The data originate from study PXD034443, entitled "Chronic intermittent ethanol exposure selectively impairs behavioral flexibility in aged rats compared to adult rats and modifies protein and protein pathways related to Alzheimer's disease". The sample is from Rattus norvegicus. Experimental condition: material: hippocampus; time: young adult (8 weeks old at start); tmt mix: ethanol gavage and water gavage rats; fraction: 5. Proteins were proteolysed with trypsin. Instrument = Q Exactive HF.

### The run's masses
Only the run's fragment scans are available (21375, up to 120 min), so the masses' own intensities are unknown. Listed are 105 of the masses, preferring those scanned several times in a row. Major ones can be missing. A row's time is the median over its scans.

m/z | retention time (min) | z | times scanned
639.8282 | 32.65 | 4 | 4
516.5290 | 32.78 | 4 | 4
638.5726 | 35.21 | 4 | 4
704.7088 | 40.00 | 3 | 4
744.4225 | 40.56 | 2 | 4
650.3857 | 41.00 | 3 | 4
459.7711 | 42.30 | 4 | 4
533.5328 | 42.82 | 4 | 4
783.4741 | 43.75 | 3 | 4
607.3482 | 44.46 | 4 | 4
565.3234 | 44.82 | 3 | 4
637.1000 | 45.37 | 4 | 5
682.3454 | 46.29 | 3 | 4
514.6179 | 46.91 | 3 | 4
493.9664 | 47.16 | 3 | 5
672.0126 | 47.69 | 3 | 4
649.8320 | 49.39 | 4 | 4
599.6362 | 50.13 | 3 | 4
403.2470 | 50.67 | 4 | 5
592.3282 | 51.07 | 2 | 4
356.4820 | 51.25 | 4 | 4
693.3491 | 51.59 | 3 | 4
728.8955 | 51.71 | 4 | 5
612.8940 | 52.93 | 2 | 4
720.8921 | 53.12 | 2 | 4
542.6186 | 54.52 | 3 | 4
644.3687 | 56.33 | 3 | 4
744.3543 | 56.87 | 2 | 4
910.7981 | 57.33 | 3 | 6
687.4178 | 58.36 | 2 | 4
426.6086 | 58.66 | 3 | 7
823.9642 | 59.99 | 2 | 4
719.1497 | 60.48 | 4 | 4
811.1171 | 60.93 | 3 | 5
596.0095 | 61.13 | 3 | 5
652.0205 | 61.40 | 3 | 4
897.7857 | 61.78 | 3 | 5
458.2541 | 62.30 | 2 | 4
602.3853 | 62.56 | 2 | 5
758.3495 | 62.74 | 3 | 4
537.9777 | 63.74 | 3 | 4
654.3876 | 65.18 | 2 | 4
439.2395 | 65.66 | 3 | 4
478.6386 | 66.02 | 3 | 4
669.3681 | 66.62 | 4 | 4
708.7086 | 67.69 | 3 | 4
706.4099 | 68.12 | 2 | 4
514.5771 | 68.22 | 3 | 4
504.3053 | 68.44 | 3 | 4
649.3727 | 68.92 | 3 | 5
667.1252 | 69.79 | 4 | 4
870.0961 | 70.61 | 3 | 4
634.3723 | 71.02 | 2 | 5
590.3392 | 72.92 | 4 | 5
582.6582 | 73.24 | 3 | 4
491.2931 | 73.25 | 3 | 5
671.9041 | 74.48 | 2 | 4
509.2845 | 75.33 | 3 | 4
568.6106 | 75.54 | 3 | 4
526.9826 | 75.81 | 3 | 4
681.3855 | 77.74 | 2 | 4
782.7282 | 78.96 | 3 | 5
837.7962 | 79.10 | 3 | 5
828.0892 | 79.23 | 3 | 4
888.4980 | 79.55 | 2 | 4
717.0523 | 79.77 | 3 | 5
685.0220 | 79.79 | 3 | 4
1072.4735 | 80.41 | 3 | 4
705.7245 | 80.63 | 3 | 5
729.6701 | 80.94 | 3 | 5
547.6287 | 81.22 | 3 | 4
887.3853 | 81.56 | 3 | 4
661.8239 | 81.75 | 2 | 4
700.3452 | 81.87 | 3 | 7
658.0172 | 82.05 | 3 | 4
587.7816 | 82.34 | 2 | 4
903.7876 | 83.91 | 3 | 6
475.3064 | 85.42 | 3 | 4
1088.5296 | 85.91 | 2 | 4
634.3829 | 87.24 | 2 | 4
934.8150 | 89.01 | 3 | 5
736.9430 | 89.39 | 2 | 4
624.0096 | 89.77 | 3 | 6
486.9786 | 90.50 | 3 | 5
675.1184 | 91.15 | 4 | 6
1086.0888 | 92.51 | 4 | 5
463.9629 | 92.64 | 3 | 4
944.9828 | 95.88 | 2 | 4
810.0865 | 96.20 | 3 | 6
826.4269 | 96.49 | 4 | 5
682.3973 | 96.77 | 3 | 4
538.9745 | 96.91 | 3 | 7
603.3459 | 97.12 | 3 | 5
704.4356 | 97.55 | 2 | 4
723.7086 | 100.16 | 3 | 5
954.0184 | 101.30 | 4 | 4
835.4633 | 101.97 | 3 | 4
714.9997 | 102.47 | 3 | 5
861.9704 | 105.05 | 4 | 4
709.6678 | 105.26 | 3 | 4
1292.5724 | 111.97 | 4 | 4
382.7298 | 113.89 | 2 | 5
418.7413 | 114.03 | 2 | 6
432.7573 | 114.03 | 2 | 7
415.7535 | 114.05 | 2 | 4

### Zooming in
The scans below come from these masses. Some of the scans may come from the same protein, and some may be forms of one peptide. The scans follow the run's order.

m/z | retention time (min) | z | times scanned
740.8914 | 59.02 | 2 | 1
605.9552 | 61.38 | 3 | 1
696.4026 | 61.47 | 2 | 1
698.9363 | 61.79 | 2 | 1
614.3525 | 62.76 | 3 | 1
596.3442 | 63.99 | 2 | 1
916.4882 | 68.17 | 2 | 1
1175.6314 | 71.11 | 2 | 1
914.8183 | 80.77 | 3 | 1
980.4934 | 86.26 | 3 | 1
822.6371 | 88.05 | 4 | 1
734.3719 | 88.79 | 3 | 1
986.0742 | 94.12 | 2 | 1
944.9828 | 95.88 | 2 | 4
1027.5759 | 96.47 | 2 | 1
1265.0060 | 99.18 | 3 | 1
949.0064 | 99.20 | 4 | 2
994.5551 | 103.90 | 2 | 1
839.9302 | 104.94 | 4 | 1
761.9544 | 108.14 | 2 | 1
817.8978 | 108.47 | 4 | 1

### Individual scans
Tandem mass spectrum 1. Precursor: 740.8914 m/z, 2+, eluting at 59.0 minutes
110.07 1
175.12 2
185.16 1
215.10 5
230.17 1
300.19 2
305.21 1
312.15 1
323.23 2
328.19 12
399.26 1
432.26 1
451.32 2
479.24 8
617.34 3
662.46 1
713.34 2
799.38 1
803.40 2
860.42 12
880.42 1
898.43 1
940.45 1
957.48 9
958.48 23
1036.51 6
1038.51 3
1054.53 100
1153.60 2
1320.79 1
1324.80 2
Peptide call: no confident match

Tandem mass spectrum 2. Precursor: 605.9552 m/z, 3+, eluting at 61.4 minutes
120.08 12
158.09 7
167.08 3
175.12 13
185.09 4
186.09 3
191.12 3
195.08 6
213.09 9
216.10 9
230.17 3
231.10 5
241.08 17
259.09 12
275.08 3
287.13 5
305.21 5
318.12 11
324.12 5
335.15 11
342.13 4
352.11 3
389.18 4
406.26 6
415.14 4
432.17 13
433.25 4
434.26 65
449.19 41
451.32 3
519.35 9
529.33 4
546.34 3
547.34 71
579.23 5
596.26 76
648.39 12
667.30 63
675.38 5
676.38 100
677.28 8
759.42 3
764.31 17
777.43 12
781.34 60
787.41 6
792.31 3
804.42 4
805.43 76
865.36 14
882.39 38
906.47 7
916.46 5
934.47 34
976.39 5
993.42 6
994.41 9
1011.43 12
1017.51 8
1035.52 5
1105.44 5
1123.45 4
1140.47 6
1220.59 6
Peptide call: [TMTpro]-ELEEETNAFNC[Carbamidomethyl]R (prob. 99%)
Explained peaks: 120.08 -> F immonium | 158.09 -> y1-NH3+ | 175.12 -> y1+ | 186.09 -> int(NA) | 213.09 -> int(ET-H2O) | 216.10 -> int(TN) | 231.10 -> int(ET) | 241.08 -> int(EE-H2O) | 259.09 -> int(EE) | 275.08 -> int(NC[Carbamidomethyl]) | 287.13 -> int(TNA) | 305.21 -> whole tag | 318.12 -> y2-NH3+ | 335.15 -> y2+ | 406.26 -> a1+ | 432.17 -> y3-NH3+ | 434.26 -> b1+ | 449.19 -> y3+ | 519.35 -> a2+ | 529.33 -> b2-H2O+ | 547.34 -> b2+ | 579.23 -> y4-NH3+ | 596.26 -> y4+ | 648.39 -> a3+ | 667.30 -> y5+ | 676.38 -> b3+ | 764.31 -> y6-NH3+ | 777.43 -> a4+ | 781.34 -> y6+ | 787.41 -> b4-H2O+ | 805.43 -> b4+ | 865.36 -> y7-NH3+ | 882.39 -> y7+ | 906.47 -> a5+ | 916.46 -> b5-H2O+ | 934.47 -> b5+ | 993.42 -> y8-H2O+ | 994.41 -> y8-NH3+ | 1011.43 -> y8+ | 1017.51 -> b6-H2O+ | 1035.52 -> b6+ | 1123.45 -> y9-NH3+ | 1140.47 -> y9+ | 1220.59 -> b8+

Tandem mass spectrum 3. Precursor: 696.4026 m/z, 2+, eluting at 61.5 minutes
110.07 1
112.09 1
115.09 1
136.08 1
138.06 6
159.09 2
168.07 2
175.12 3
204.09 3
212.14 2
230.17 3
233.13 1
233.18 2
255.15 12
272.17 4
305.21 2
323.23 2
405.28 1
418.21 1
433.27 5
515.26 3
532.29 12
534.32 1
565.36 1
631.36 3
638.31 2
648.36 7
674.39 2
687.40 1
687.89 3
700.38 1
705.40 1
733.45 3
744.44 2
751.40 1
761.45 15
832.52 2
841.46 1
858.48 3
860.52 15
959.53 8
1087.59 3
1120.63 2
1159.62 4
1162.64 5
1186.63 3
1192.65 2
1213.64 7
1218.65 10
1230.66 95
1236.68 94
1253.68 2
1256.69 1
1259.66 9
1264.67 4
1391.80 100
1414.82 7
Peptide call: [TMTpro]-QTNLVPYPR (prob. 99%)
Explained peaks: 112.09 -> R-NH3 immonium | 136.08 -> Y immonium | 175.12 -> y1+ | 255.15 -> y2-NH3+ | 272.17 -> y2+ | 305.21 -> whole tag | 405.28 -> a1+ | 418.21 -> y3-NH3+ | 433.27 -> b1+ | 515.26 -> y4-NH3+ | 532.29 -> y4+ | 534.32 -> b2+ | 631.36 -> y5+ | 648.36 -> b3+ | 687.40 -> prec-H2O++ | 687.89 -> prec-NH3++ | 733.45 -> a4+ | 744.44 -> y6+ | 761.45 -> b4+ | 832.52 -> a5+ | 841.46 -> y7-NH3+ | 858.48 -> y7+ | 860.52 -> b5+ | 959.53 -> y8+ | 1120.63 -> b7+ | 1391.80 -> prec+

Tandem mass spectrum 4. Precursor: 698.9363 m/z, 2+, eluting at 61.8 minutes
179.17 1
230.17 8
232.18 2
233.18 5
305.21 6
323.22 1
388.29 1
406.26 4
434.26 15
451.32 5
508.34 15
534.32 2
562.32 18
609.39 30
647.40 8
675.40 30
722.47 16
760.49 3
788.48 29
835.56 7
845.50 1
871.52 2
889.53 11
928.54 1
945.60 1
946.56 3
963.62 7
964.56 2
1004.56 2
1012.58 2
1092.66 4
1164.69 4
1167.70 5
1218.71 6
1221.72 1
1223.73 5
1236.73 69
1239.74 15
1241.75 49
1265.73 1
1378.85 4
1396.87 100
Peptide call: [TMTpro]-EQLITGK[TMTpro] (prob. 99%)
Explained peaks: 305.21 -> whole tag | 406.26 -> a1+ | 434.26 -> b1+ | 451.32 -> y1+ | 508.34 -> y2+ | 534.32 -> a2+ | 562.32 -> b2+ | 609.39 -> y3+ | 647.40 -> a3+ | 675.40 -> b3+ | 722.47 -> y4+ | 760.49 -> a4+ | 788.48 -> b4+ | 835.56 -> y5+ | 871.52 -> b5-H2O+ | 889.53 -> b5+ | 928.54 -> b6-H2O+ | 945.60 -> y6-H2O+ | 946.56 -> b6+ | 963.62 -> y6+ | 1396.87 -> prec+

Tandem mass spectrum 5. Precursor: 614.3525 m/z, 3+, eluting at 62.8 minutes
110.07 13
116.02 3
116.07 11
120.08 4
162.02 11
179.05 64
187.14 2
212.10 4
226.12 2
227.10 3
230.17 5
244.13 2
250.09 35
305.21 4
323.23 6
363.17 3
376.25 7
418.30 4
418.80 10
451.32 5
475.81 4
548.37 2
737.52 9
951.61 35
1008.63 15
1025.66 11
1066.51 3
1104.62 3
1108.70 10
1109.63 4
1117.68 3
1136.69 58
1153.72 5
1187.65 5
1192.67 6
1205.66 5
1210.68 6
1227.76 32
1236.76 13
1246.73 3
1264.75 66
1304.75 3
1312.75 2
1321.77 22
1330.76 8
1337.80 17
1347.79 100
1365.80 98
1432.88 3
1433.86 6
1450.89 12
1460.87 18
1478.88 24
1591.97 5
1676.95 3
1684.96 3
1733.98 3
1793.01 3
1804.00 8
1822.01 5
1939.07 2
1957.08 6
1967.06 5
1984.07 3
Peptide call: [TMTpro]-K[TMTpro]VDGQQTIIAC[Carbamidomethyl] (prob. 99%)
Explained peaks: 179.05 -> y1+ | 250.09 -> y2+ | 305.21 -> whole tag | 363.17 -> y3+ | 418.80 -> b2++ | 737.52 -> b1+ | 951.61 -> b3+ | 1008.63 -> b4+ | 1108.70 -> a5+ | 1136.69 -> b5+ | 1236.76 -> a6+ | 1246.73 -> b6-H2O+ | 1264.75 -> b6+ | 1337.80 -> a7+ | 1347.79 -> b7-H2O+ | 1365.80 -> b7+ | 1450.89 -> a8+ | 1460.87 -> b8-H2O+ | 1478.88 -> b8+ | 1591.97 -> b9+

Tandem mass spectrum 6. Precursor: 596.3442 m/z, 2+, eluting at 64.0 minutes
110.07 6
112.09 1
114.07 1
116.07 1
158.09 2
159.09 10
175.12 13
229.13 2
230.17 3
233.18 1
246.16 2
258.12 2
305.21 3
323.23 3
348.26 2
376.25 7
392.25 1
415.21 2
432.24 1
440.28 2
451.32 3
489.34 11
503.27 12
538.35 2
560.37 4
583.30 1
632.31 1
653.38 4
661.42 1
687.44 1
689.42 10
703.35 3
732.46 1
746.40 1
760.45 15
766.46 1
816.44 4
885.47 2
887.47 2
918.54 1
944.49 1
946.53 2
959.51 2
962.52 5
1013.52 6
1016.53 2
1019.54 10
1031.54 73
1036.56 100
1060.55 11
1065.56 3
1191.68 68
Peptide call: [TMTpro]-AIAEAWAR (prob. 99%)
Explained peaks: 112.09 -> R-NH3 immonium | 158.09 -> y1-NH3+ | 159.09 -> W immonium | 175.12 -> y1+ | 229.13 -> y2-NH3+ | 246.16 -> y2+ | 305.21 -> whole tag | 348.26 -> a1+ | 376.25 -> b1+ | 415.21 -> y3-NH3+ | 432.24 -> y3+ | 489.34 -> b2+ | 503.27 -> y4+ | 560.37 -> b3+ | 632.31 -> y5+ | 661.42 -> a4+ | 689.42 -> b4+ | 703.35 -> y6+ | 732.46 -> a5+ | 760.45 -> b5+ | 816.44 -> y7+ | 918.54 -> a6+ | 946.53 -> b6+ | 1191.68 -> prec+

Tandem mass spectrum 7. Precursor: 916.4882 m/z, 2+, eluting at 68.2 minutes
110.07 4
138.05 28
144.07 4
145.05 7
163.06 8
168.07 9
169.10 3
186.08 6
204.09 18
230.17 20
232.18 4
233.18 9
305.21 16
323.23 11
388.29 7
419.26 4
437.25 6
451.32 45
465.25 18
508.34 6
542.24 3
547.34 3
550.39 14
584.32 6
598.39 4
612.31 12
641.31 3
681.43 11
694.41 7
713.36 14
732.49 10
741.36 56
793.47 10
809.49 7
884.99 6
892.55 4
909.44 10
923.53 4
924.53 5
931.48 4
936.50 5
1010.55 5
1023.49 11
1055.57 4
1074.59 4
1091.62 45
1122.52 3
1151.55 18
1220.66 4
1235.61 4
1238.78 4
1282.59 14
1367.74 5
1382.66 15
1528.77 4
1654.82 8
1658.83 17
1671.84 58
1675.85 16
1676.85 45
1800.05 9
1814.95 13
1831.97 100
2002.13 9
Peptide call: [TMTpro]-C[Carbamidomethyl]FEPANQMVK[TMTpro] (prob. 99%)
Explained peaks: 305.21 -> whole tag | 437.25 -> a1+ | 451.32 -> y1+ | 465.25 -> b1+ | 542.24 -> int(PANQM) | 550.39 -> y2+ | 584.32 -> a2+ | 612.31 -> b2+ | 641.31 -> int(PANQMV) | 681.43 -> y3+ | 713.36 -> a3+ | 741.36 -> b3+ | 809.49 -> y4+ | 909.44 -> b5+ | 923.53 -> y5+ | 924.53 -> y5+ 13C | 1023.49 -> b6+ | 1074.59 -> y7-NH3+ | 1091.62 -> y7+ | 1151.55 -> b7+ | 1220.66 -> y8+ | 1282.59 -> b8+ | 1367.74 -> y9+ | 1831.97 -> prec+

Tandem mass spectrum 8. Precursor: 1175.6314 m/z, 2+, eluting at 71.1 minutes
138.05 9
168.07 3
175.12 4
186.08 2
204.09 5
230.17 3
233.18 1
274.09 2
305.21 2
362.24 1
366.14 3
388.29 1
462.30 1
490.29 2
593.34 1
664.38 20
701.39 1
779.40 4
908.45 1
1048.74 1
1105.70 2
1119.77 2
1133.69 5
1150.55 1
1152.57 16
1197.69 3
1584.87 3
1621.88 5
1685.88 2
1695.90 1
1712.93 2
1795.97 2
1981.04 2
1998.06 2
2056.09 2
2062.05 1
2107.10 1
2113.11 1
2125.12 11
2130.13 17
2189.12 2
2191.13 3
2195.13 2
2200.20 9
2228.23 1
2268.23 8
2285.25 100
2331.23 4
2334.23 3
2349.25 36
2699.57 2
Peptide call: [TMTpro]-GQM[Oxidation]QK[TMTpro]PFEDASFALR with an M+1 precursor (prob. 99%)
Explained peaks: 175.12 -> y1+ | 305.21 -> whole tag | 362.24 -> b1+ | 462.30 -> a2+ | 490.29 -> b2+ | 593.34 -> y5+ | 664.38 -> y6+ | 701.39 -> b4-CH4SO+ | 779.40 -> y7+ | 908.45 -> y8+ | 1133.69 -> b5-CH4SO+ | 1152.57 -> y10+ | 1197.69 -> b5+ | 1584.87 -> y11+ | 1621.88 -> b9-CH4SO+ | 1685.88 -> b9+ | 1695.90 -> y12-NH3+ | 1712.93 -> y12+ | 1795.97 -> y13-CH4SO+ | 1998.06 -> b13-CH4SO+ | 2062.05 -> b13+ | 2349.25 -> prec+

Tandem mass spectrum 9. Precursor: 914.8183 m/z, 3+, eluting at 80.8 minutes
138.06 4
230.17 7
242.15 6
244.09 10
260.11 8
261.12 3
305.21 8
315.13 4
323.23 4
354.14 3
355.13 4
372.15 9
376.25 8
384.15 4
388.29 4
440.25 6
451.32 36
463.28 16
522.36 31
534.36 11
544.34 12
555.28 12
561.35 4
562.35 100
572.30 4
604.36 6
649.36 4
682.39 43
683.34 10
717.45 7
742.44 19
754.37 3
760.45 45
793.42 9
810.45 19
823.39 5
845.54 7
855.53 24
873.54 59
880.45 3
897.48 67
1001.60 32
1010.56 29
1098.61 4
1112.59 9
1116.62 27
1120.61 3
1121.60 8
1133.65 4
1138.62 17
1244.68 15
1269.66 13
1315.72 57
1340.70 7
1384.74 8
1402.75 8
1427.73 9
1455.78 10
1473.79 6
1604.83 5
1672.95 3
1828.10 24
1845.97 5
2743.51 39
Peptide call: [TMTpro]-ASVPTIQDQASAMQLSQC[Carbamidomethyl]AK[TMTpro] (prob. 99%)
Explained peaks: 242.15 -> int(IQ) | 244.09 -> int(QD) | 260.11 -> int(MQ) | 305.21 -> whole tag | 315.13 -> int(DQA) | 372.15 -> int(QDQ) | 376.25 -> b1+ | 440.25 -> int(PTIQ) | 451.32 -> y1+ | 463.28 -> b2+ | 522.36 -> y2+ | 534.36 -> a3+ | 544.34 -> b3-H2O+ | 555.28 -> int(PTIQD) | 562.35 -> b3+ | 682.39 -> y3+ | 683.34 -> int(PTIQDQ) | 742.44 -> b5-H2O+ | 760.45 -> b5+ | 793.42 -> y4-NH3+ | 810.45 -> y4+ | 845.54 -> a6+ | 855.53 -> b6-H2O+ | 873.54 -> b6+ | 880.45 -> y5-NH3+ | 897.48 -> y5+ | 1001.60 -> b7+ | 1010.56 -> y6+ | 1098.61 -> b8-H2O+ | 1116.62 -> b8+ | 1120.61 -> y7-H2O+ | 1121.60 -> y7-NH3+ | 1138.62 -> y7+ | 1244.68 -> b9+ | 1269.66 -> y8+ | 1315.72 -> b10+ | 1340.70 -> y9+ | 1384.74 -> b11-H2O+ | 1402.75 -> b11+ | 1427.73 -> y10+ | 1455.78 -> b12-H2O+ | 1473.79 -> b12+ | 1604.83 -> b13+ | 1845.97 -> b15+

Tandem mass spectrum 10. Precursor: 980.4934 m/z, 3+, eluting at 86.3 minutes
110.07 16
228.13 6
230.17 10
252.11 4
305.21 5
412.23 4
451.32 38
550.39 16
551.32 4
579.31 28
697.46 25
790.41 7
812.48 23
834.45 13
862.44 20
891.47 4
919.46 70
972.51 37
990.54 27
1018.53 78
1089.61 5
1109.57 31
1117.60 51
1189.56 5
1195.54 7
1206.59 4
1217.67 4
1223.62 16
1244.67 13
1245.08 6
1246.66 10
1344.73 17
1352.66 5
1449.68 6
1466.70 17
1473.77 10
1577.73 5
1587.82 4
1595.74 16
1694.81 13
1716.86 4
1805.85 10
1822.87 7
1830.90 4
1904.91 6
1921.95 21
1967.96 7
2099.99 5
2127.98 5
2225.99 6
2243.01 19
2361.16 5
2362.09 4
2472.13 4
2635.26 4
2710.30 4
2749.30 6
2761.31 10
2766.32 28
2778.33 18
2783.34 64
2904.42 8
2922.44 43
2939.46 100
Peptide call: [TMTpro]-Q[Ammonia-loss]YPWGVVQVENENHC[Carbamidomethyl]DFVK[TMTpro] (prob. 75%)
Explained peaks: 110.07 -> H immonium | 228.13 -> int(VQ) | 252.11 -> int(NH) | 305.21 -> whole tag | 451.32 -> y1+ | 550.39 -> y2+ | 551.32 -> a2+ | 579.31 -> b2+ | 697.46 -> y3+ | 812.48 -> y4+ | 834.45 -> a4+ | 862.44 -> b4+ | 891.47 -> a5+ | 919.46 -> b5+ | 972.51 -> y5+ | 990.54 -> a6+ | 1018.53 -> b6+ | 1089.61 -> a7+ | 1109.57 -> y6+ | 1117.60 -> b7+ | 1195.54 -> b17++ | 1206.59 -> y7-NH3+ | 1223.62 -> y7+ | 1245.08 -> b18++ | 1344.73 -> b9+ | 1352.66 -> y8+ | 1449.68 -> y9-NH3+ | 1466.70 -> y9+ | 1473.77 -> b10+ | 1577.73 -> y10-H2O+ | 1587.82 -> b11+ | 1595.74 -> y10+ | 1694.81 -> y11+ | 1716.86 -> b12+ | 1805.85 -> y12-NH3+ | 1822.87 -> y12+ | 1830.90 -> b13+ | 1904.91 -> y13-NH3+ | 1921.95 -> y13+ | 1967.96 -> b14+ | 2099.99 -> a15+ | 2127.98 -> b15+ | 2225.99 -> b16-NH3+ | 2243.01 -> b16+ | 2361.16 -> y17+ | 2472.13 -> b18-NH3+ | 2939.46 -> prec+

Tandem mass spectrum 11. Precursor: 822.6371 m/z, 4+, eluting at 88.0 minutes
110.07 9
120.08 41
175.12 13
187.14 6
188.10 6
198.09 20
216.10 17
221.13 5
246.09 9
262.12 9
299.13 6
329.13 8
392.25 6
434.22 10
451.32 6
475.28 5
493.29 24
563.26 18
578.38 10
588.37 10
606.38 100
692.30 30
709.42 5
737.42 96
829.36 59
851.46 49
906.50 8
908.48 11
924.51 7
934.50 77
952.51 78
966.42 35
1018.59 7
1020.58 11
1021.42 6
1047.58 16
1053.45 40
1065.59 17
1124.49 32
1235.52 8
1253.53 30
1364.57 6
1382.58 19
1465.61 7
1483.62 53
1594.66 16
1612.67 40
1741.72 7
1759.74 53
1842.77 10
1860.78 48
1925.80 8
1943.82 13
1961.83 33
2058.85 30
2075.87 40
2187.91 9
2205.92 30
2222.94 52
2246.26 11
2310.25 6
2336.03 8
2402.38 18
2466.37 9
Peptide call: [TMTpro]-STLMNTLFNTTFETEEASHHEEC[Carbamidomethyl]VR (prob. 99%)
Explained peaks: 110.07 -> H immonium | 120.08 -> F immonium | 175.12 -> y1+ | 188.10 -> int(NT-CO) | 198.09 -> int(NT-H2O) | 216.10 -> int(NT) | 246.09 -> int(MN) | 262.12 -> int(FN) | 392.25 -> b1+ | 434.22 -> y3+ | 475.28 -> b2-H2O+ | 493.29 -> b2+ | 563.26 -> y4+ | 578.38 -> a3+ | 588.37 -> b3-H2O+ | 606.38 -> b3+ | 692.30 -> y5+ | 709.42 -> a4+ | 737.42 -> b4+ | 829.36 -> y6+ | 851.46 -> b5+ | 924.51 -> a6+ | 934.50 -> b6-H2O+ | 952.51 -> b6+ | 966.42 -> y7+ | 1047.58 -> b7-H2O+ | 1053.45 -> y8+ | 1065.59 -> b7+ | 1124.49 -> y9+ | 1235.52 -> y10-H2O+ | 1253.53 -> y10+ | 1364.57 -> y11-H2O+ | 1382.58 -> y11+ | 1465.61 -> y12-H2O+ | 1483.62 -> y12+ | 1594.66 -> y13-H2O+ | 1612.67 -> y13+ | 1741.72 -> y14-H2O+ | 1759.74 -> y14+ | 1842.77 -> y15-H2O+ | 1860.78 -> y15+ | 1943.82 -> y16-H2O+ | 1961.83 -> y16+ | 2058.85 -> y17-NH3+ | 2075.87 -> y17+ | 2205.92 -> y18-NH3+ | 2222.94 -> y18+ | 2336.03 -> y19+

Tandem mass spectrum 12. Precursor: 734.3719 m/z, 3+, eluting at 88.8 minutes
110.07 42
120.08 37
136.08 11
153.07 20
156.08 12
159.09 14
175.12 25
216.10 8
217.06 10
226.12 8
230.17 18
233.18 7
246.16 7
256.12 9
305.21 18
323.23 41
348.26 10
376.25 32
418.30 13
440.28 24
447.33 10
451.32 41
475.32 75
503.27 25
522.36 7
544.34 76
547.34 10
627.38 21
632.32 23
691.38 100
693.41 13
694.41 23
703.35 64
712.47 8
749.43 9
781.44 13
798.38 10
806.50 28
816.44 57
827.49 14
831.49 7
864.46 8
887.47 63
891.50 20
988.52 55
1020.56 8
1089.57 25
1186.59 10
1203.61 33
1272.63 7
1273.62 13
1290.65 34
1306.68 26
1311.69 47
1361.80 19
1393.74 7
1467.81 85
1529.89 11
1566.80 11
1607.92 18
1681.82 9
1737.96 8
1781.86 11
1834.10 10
Against scan 6, the neutral mass is about 1009.42 Da heavier. Shared peaks include scan 6's b1+, y1+, y2+, y4+, y5+, y6+ and y7+.
Peptide call: [TMTpro]-AVC[Carbamidomethyl]M[Dioxidation]LSNTTAIAEAWAR (prob. 90%)
Explained peaks: 159.09 -> W immonium | 175.12 -> y1+ | 246.16 -> y2+ | 305.21 -> whole tag | 348.26 -> a1+ | 376.25 -> b1+ | 447.33 -> a2+ | 475.32 -> b2+ | 503.27 -> y4+ | 632.32 -> y5+ | 703.35 -> y6+ | 798.38 -> b4+ | 816.44 -> y7+ | 887.47 -> y8+ | 988.52 -> y9+ | 1089.57 -> y10+ | 1186.59 -> y11-NH3+ | 1203.61 -> y11+ | 1272.63 -> y12-H2O+ | 1273.62 -> y12-NH3+ | 1290.65 -> y12+ | 1681.82 -> b13-NH3+

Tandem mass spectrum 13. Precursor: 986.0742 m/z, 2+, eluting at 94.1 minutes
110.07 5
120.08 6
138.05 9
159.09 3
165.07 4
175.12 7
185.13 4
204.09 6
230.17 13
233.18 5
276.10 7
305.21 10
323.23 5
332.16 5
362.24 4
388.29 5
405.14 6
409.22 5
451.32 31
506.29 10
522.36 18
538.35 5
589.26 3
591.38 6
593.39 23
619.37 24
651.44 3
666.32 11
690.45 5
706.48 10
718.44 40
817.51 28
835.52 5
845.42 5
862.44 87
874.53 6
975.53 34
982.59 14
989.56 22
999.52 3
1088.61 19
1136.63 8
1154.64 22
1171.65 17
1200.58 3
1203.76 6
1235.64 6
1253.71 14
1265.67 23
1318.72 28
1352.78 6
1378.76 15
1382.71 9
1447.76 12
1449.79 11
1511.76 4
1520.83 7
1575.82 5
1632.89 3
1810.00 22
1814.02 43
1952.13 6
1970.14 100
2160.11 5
Peptide call: [TMTpro]-GGSLVVGDFEIAAK[TMTpro] (prob. 99%)
Explained peaks: 120.08 -> F immonium | 305.21 -> whole tag | 362.24 -> b1+ | 451.32 -> y1+ | 506.29 -> b3+ | 522.36 -> y2+ | 591.38 -> a4+ | 593.39 -> y3+ | 619.37 -> b4+ | 690.45 -> a5+ | 706.48 -> y4+ | 718.44 -> b5+ | 817.51 -> b6+ | 835.52 -> y5+ | 874.53 -> b7+ | 982.59 -> y6+ | 989.56 -> b8+ | 1136.63 -> b9+ | 1154.64 -> y8+ | 1253.71 -> y9+ | 1265.67 -> b10+ | 1352.78 -> y10+ | 1378.76 -> b11+ | 1449.79 -> b12+ | 1520.83 -> b13+

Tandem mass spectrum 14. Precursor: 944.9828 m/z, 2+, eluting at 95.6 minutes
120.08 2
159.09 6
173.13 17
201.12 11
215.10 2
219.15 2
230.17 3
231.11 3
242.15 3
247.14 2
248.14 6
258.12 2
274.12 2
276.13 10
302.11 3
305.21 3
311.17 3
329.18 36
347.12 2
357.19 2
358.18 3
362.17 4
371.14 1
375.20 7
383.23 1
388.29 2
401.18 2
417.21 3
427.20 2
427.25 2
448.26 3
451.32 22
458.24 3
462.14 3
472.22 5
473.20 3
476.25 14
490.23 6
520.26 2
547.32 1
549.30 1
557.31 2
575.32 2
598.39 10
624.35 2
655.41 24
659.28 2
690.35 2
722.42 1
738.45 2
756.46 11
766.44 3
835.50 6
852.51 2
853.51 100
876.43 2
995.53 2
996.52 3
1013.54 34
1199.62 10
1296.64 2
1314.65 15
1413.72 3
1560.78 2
Peptide call: SIQFVDWC[Carbamidomethyl]PTGFK[TMTpro] (prob. 99%)
Explained peaks: 120.08 -> F immonium | 159.09 -> W immonium | 173.13 -> a2+ | 201.12 -> b2+ | 215.10 -> int(VD) | 219.15 -> int(FV-CO) | 242.15 -> int(IQ) | 247.14 -> int(FV) | 248.14 -> int(QF-CO) | 274.12 -> int(DW-CO) | 276.13 -> int(QF) | 302.11 -> int(DW) | 305.21 -> whole tag | 311.17 -> b3-H2O+ | 329.18 -> b3+ | 347.12 -> int(WC[Carbamidomethyl]) | 362.17 -> int(FVD) | 375.20 -> int(QFV) | 401.18 -> int(VDW) | 448.26 -> a4+ | 451.32 -> y1+ | 458.24 -> b4-H2O+ | 462.14 -> int(DWC[Carbamidomethyl]) | 476.25 -> b4+ | 490.23 -> int(QFVD) | 547.32 -> a5+ | 557.31 -> b5-H2O+ | 575.32 -> b5+ | 598.39 -> y2+ | 655.41 -> y3+ | 690.35 -> b6+ | 738.45 -> y4-H2O+ | 756.46 -> y4+ | 835.50 -> y5-H2O+ | 853.51 -> y5+ | 876.43 -> b7+ | 995.53 -> y6-H2O+ | 996.52 -> y6-NH3+ | 1013.54 -> y6+ | 1199.62 -> y7+ | 1296.64 -> y8-H2O+ | 1314.65 -> y8+ | 1413.72 -> y9+ | 1560.78 -> y10+

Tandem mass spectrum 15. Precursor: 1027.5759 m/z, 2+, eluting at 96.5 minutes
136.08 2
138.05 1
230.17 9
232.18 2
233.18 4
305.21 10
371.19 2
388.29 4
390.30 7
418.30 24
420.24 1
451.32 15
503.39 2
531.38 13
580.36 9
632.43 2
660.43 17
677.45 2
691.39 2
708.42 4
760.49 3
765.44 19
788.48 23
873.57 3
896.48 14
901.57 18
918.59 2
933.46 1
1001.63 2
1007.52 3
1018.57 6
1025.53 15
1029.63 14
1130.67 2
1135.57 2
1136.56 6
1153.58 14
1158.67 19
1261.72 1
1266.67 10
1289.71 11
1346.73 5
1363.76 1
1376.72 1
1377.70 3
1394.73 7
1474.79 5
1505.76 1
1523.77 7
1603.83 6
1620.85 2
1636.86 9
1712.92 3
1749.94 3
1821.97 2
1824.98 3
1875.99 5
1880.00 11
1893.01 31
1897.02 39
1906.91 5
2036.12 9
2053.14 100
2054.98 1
Peptide call: [TMTpro]-LLEQLQEMGQEK[TMTpro] (prob. 99%)
Explained peaks: 305.21 -> whole tag | 371.19 -> int(LEQ) | 390.30 -> a1+ | 418.30 -> b1+ | 451.32 -> y1+ | 503.39 -> a2+ | 531.38 -> b2+ | 580.36 -> y2+ | 632.43 -> a3+ | 660.43 -> b3+ | 691.39 -> y3-NH3+ | 708.42 -> y3+ | 760.49 -> a4+ | 765.44 -> y4+ | 788.48 -> b4+ | 873.57 -> a5+ | 896.48 -> y5+ | 901.57 -> b5+ | 1001.63 -> a6+ | 1007.52 -> y6-H2O+ | 1018.57 -> prec-H2O++ | 1025.53 -> y6+ | 1029.63 -> b6+ | 1130.67 -> a7+ | 1135.57 -> y7-H2O+ | 1136.56 -> y7-NH3+ | 1153.58 -> y7+ | 1158.67 -> b7+ | 1261.72 -> a8+ | 1266.67 -> y8+ | 1289.71 -> b8+ | 1346.73 -> b9+ | 1376.72 -> y9-H2O+ | 1377.70 -> y9-NH3+ | 1394.73 -> y9+ | 1474.79 -> b10+ | 1505.76 -> y10-H2O+ | 1523.77 -> y10+ | 1603.83 -> b11+ | 1636.86 -> y11+

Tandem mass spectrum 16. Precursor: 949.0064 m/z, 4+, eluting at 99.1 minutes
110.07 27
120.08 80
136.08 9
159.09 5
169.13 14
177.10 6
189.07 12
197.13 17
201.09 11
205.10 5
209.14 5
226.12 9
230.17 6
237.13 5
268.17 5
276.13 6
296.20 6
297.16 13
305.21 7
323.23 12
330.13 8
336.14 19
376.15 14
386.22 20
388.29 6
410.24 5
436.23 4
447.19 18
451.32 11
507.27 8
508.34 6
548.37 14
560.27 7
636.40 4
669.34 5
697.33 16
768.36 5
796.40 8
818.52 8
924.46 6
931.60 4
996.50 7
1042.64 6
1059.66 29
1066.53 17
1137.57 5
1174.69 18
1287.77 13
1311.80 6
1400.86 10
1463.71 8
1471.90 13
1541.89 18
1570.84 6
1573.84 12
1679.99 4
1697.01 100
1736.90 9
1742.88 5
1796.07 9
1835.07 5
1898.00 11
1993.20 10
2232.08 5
Peptide call: MGFAEEAPYDAIHVGAAAPVVPQALIDQLK[TMTpro]PGGR (prob. 90%)
Explained peaks: 110.07 -> H immonium | 120.08 -> F immonium | 136.08 -> Y immonium | 169.13 -> int(PV-CO) | 177.10 -> int(GF-CO) | 189.07 -> b2+ | 197.13 -> int(PV) | 201.09 -> int(AE) | 205.10 -> int(GF) | 209.14 -> int(HV-CO) | 226.12 -> int(PQ) | 237.13 -> int(HV) | 268.17 -> int(APV) | 276.13 -> int(GFA) | 296.20 -> int(PVV) | 297.16 -> int(PQA) | 305.21 -> whole tag | 330.13 -> int(AEE) | 336.14 -> b3+ | 376.15 -> int(PYD) | 386.22 -> y4+ | 410.24 -> int(PQAL) | 447.19 -> int(APYD) | 560.27 -> int(PYDAI) | 697.33 -> int(PYDAIH) | 818.52 -> y5+ | 931.60 -> y6+ | 1042.64 -> y7-NH3+ | 1059.66 -> y7+ | 1174.69 -> y8+ | 1287.77 -> y9+ | 1400.86 -> y10+ | 1471.90 -> y11+ | 1679.99 -> y13-NH3+ | 1697.01 -> y13+ | 1796.07 -> y14+

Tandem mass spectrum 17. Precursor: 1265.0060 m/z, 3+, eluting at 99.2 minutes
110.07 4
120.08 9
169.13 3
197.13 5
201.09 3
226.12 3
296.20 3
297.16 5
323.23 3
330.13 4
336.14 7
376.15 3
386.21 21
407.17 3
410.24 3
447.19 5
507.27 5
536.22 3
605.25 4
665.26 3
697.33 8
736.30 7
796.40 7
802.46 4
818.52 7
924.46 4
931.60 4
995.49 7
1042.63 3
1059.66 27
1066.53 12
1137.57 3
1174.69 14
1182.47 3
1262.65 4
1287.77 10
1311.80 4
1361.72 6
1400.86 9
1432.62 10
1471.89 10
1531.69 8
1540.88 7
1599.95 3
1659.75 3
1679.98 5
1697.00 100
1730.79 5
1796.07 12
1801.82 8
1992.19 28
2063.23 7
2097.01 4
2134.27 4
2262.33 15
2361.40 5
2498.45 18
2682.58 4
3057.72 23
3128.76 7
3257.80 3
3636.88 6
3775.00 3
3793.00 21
The same neutral mass as scan 16, at another charge and at about the same time. The peaks in common include that scan's y6+, y7+, y8+, y9+, y10+, y11+, y13+ and y14+.
Peptide call: MGFAEEAPYDAIHVGAAAPVVPQALIDQLK[TMTpro]PGGR (prob. 99%)
Explained peaks: 110.07 -> H immonium | 120.08 -> F immonium | 169.13 -> int(PV-CO) | 197.13 -> int(PV) | 201.09 -> int(AE) | 226.12 -> int(PQ) | 296.20 -> int(PVV) | 297.16 -> int(PQA) | 330.13 -> int(AEE) | 336.14 -> b3+ | 376.15 -> int(PYD) | 386.21 -> y4+ | 407.17 -> b4+ | 410.24 -> int(PQAL) | 447.19 -> int(APYD) | 536.22 -> b5+ | 665.26 -> b6+ | 697.33 -> int(PYDAIH) | 736.30 -> b7+ | 818.52 -> y5+ | 931.60 -> y6+ | 1042.63 -> y7-NH3+ | 1059.66 -> y7+ | 1174.69 -> y8+ | 1182.47 -> b11+ | 1287.77 -> y9+ | 1400.86 -> y10+ | 1432.62 -> b13+ | 1471.89 -> y11+ | 1531.69 -> b14+ | 1599.95 -> y12+ | 1659.75 -> b16+ | 1679.98 -> y13-NH3+ | 1697.00 -> y13+ | 1730.79 -> b17+ | 1796.07 -> y14+ | 1801.82 -> b18+ | 1992.19 -> y16+ | 2063.23 -> y17+ | 2097.01 -> b21+ | 2134.27 -> y18+ | 2262.33 -> y20+ | 2361.40 -> y21+ | 2498.45 -> y22+ | 2682.58 -> y24+ | 3057.72 -> y27+ | 3128.76 -> y28+ | 3257.80 -> y29+ | 3793.00 -> prec+

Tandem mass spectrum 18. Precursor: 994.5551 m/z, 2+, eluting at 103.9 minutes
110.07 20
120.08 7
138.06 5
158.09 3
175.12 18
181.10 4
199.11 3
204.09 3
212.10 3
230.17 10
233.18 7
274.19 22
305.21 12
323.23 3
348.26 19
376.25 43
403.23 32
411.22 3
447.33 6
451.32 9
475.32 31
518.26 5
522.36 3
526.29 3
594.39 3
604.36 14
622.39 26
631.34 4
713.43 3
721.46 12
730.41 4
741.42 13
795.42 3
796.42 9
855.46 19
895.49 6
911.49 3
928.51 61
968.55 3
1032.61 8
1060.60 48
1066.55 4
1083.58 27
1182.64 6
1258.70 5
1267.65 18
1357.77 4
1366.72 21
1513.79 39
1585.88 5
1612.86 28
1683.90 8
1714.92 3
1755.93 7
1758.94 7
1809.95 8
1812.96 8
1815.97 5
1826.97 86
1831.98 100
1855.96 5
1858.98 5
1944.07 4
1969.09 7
Peptide call: [TMTpro]-AVFVDLE[Dehydrated]PTVIDEVR (prob. 45%) or [TMTpro]-AVFVD[Dehydrated]LEPTVIDEVR (prob. 40%)
Explained peaks, taking the likeliest candidate: 120.08 -> F immonium | 158.09 -> y1-NH3+ | 175.12 -> y1+ | 181.10 -> int(PT-H2O) | 199.11 -> int(PT) | 274.19 -> y2+ | 305.21 -> whole tag | 348.26 -> a1+ | 376.25 -> b1+ | 403.23 -> y3+ | 447.33 -> a2+ | 475.32 -> b2+ | 518.26 -> y4+ | 526.29 -> int(PTVID) | 594.39 -> a3+ | 622.39 -> b3+ | 631.34 -> y5+ | 721.46 -> b4+ | 730.41 -> y6+ | 911.49 -> y8-NH3+ | 928.51 -> y8+ | 1032.61 -> a7+ | 1060.60 -> b7+ | 1258.70 -> b9+ | 1267.65 -> y11+ | 1357.77 -> b10+ | 1366.72 -> y12+ | 1513.79 -> y13+ | 1585.88 -> b12+ | 1612.86 -> y14+ | 1714.92 -> b13+

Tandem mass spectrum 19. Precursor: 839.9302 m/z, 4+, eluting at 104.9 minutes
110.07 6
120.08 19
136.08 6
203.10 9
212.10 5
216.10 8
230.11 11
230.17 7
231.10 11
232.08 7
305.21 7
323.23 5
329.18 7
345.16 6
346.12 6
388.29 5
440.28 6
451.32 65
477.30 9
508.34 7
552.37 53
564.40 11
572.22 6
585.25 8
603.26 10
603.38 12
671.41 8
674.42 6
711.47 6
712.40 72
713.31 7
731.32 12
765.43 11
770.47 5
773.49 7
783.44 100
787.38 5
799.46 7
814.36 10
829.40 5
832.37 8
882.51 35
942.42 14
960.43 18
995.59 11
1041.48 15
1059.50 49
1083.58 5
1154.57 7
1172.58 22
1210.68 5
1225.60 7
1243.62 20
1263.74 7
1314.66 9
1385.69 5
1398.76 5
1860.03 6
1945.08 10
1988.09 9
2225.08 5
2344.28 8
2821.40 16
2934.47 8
Peptide call: TEDSGLQTQVIAAATQC[Carbamidomethyl]ALSTSQLVAC[Carbamidomethyl]TK[TMTpro] (prob. 99%)
Explained peaks: 203.10 -> a2+ | 212.10 -> int(QT-H2O) | 216.10 -> int(SQ) | 230.11 -> int(QT) | 231.10 -> b2+ | 232.08 -> int(C[Carbamidomethyl]A) | 305.21 -> whole tag | 329.18 -> int(TQV) | 345.16 -> int(C[Carbamidomethyl]AL) | 346.12 -> b3+ | 451.32 -> y1+ | 552.37 -> y2+ | 585.25 -> b6-H2O+ | 603.26 -> b6+ | 712.40 -> y3+ | 713.31 -> b7-H2O+ | 731.32 -> b7+ | 765.43 -> y4-H2O+ | 783.44 -> y4+ | 814.36 -> b8-H2O+ | 832.37 -> b8+ | 882.51 -> y5+ | 942.42 -> b9-H2O+ | 960.43 -> b9+ | 995.59 -> y6+ | 1041.48 -> b10-H2O+ | 1059.50 -> b10+ | 1154.57 -> b11-H2O+ | 1172.58 -> b11+ | 1210.68 -> y8+ | 1225.60 -> b12-H2O+ | 1243.62 -> b12+ | 1314.66 -> b13+ | 1385.69 -> b14+ | 1398.76 -> y10+

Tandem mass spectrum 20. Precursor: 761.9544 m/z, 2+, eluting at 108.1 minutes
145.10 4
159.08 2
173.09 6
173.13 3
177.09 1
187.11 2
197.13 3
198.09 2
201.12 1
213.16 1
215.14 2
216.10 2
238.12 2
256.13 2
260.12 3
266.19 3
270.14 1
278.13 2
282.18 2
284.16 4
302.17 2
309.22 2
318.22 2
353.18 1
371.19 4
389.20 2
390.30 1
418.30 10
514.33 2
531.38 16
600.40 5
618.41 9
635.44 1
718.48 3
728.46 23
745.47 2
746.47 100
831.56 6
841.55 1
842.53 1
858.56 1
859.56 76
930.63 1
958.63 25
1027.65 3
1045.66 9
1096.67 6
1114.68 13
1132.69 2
Peptide call: [TMTpro]-LISQIVSSITAS (prob. 99%)
Explained peaks: 145.10 -> int(TA-CO) | 159.08 -> y2-H2O+ | 173.09 -> int(TA) | 173.13 -> int(IS-CO) | 177.09 -> y2+ | 187.11 -> int(VS) | 197.13 -> int(IT-H2O) | 198.09 -> int(SQ-H2O) | 201.12 -> int(IS) | 213.16 -> int(IV) | 215.14 -> int(IT) | 216.10 -> int(SQ) | 260.12 -> y3-H2O+ | 278.13 -> y3+ | 284.16 -> int(SIT-H2O) | 302.17 -> int(SIT) | 389.20 -> int(SSIT) | 390.30 -> a1+ | 418.30 -> b1+ | 531.38 -> b2+ | 600.40 -> b3-H2O+ | 618.41 -> b3+ | 718.48 -> a4+ | 728.46 -> b4-H2O+ | 746.47 -> b4+ | 831.56 -> a5+ | 841.55 -> b5-H2O+ | 842.53 -> b5-NH3+ | 859.56 -> b5+ | 930.63 -> a6+ | 958.63 -> b6+ | 1027.65 -> b7-H2O+ | 1045.66 -> b7+ | 1114.68 -> b8-H2O+ | 1132.69 -> b8+

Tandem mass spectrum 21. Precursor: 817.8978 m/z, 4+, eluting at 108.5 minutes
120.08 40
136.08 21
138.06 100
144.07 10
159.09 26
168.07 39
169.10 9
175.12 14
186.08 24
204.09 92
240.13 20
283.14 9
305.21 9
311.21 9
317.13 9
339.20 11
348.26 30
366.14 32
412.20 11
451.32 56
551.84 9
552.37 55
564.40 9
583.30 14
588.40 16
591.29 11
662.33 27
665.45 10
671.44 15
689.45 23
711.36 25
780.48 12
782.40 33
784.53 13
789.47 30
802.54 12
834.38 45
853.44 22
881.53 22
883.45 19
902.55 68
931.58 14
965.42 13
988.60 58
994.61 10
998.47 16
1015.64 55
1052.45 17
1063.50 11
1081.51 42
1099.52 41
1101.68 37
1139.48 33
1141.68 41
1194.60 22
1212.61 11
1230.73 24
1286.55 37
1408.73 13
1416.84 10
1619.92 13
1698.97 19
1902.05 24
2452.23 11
Peptide call: [TMTpro]-YDQATDTILTVTENIFSSMGDAGEMVR (prob. 99%)
Explained peaks: 120.08 -> F immonium | 136.08 -> Y immonium | 175.12 -> y1+ | 305.21 -> whole tag | 583.30 -> b2+ | 591.29 -> y5+ | 662.33 -> y6+ | 711.36 -> b3+ | 782.40 -> b4+ | 834.38 -> y8+ | 883.45 -> b5+ | 965.42 -> y9+ | 998.47 -> b6+ | 1052.45 -> y10+ | 1081.51 -> b7-H2O+ | 1099.52 -> b7+ | 1139.48 -> y11+ | 1194.60 -> b8-H2O+ | 1212.61 -> b8+ | 1286.55 -> y12+ | 1408.73 -> b10-H2O+

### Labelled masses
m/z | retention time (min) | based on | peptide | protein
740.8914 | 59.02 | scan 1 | unknown | -
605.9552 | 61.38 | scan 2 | [TMTpro]-ELEEETNAFNC[Carbamidomethyl]R | Septin8
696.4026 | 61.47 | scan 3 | [TMTpro]-QTNLVPYPR | Tuba1b (or a close relative)
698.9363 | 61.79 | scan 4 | [TMTpro]-EQLITGK[TMTpro] | Tuba1b (or a close relative)
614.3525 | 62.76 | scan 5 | [TMTpro]-K[TMTpro]VDGQQTIIAC[Carbamidomethyl] | Capza2
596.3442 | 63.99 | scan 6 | [TMTpro]-AIAEAWAR | Tuba1b (or a close relative)
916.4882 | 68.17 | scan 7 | [TMTpro]-C[Carbamidomethyl]FEPANQMVK[TMTpro] | Tuba1b (or a close relative)
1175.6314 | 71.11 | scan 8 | [TMTpro]-GQM[Oxidation]QK[TMTpro]PFEDASFALR with an M+1 precursor | Pin1
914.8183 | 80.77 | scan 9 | [TMTpro]-ASVPTIQDQASAMQLSQC[Carbamidomethyl]AK[TMTpro] | Tln1
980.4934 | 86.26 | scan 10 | [TMTpro]-Q[Ammonia-loss]YPWGVVQVENENHC[Carbamidomethyl]DFVK[TMTpro] (uncertain) | Septin8 (or a close relative), if the peptide is right
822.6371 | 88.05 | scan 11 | [TMTpro]-STLMNTLFNTTFETEEASHHEEC[Carbamidomethyl]VR | a variant or close relative of Septin8
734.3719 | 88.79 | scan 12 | [TMTpro]-AVC[Carbamidomethyl]M[Dioxidation]LSNTTAIAEAWAR | Tuba1b (or a close relative)
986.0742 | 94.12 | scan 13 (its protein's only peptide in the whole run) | [TMTpro]-GGSLVVGDFEIAAK[TMTpro] | Entpd6 (rests on one peptide)
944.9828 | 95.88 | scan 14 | SIQFVDWC[Carbamidomethyl]PTGFK[TMTpro] | Tuba1b (or a close relative)
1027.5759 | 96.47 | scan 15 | [TMTpro]-LLEQLQEMGQEK[TMTpro] | Gripap1
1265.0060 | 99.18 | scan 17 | MGFAEEAPYDAIHVGAAAPVVPQALIDQLK[TMTpro]PGGR | Pcmt1
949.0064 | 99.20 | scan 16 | MGFAEEAPYDAIHVGAAAPVVPQALIDQLK[TMTpro]PGGR | Pcmt1
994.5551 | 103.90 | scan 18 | [TMTpro]-AVFVDLE[Dehydrated]PTVIDEVR (site uncertain) | Tuba1b (or a close relative)
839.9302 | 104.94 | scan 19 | TEDSGLQTQVIAAATQC[Carbamidomethyl]ALSTSQLVAC[Carbamidomethyl]TK[TMTpro] | Tln1
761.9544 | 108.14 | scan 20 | [TMTpro]-LISQIVSSITAS | Tuba1b (or a close relative)
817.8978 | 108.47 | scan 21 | [TMTpro]-YDQATDTILTVTENIFSSMGDAGEMVR | Tln1

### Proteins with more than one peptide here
- Scans 2 and 11: 2 peptides of Septin-8 (Septin8, B0BNF1) or of its close relatives. Scan 10 may belong here too.
- Scans 3, 4, 6, 7, 12, 14, 18 and 20: 8 peptides of Tubulin alpha-1B chain (Tuba1b, Q6P9V9). These scans cover residues 65-79, 90-96, 230-241, 256-264, 295-304, 340-352 and 374-390 of its 451 residues. Each could also come from a close relative.
- Scans 9, 19 and 21: 3 peptides of Talin 1 (Tln1, G3V852). These scans cover residues 742-770, 847-873 and 1055-1074 of its 2590 residues.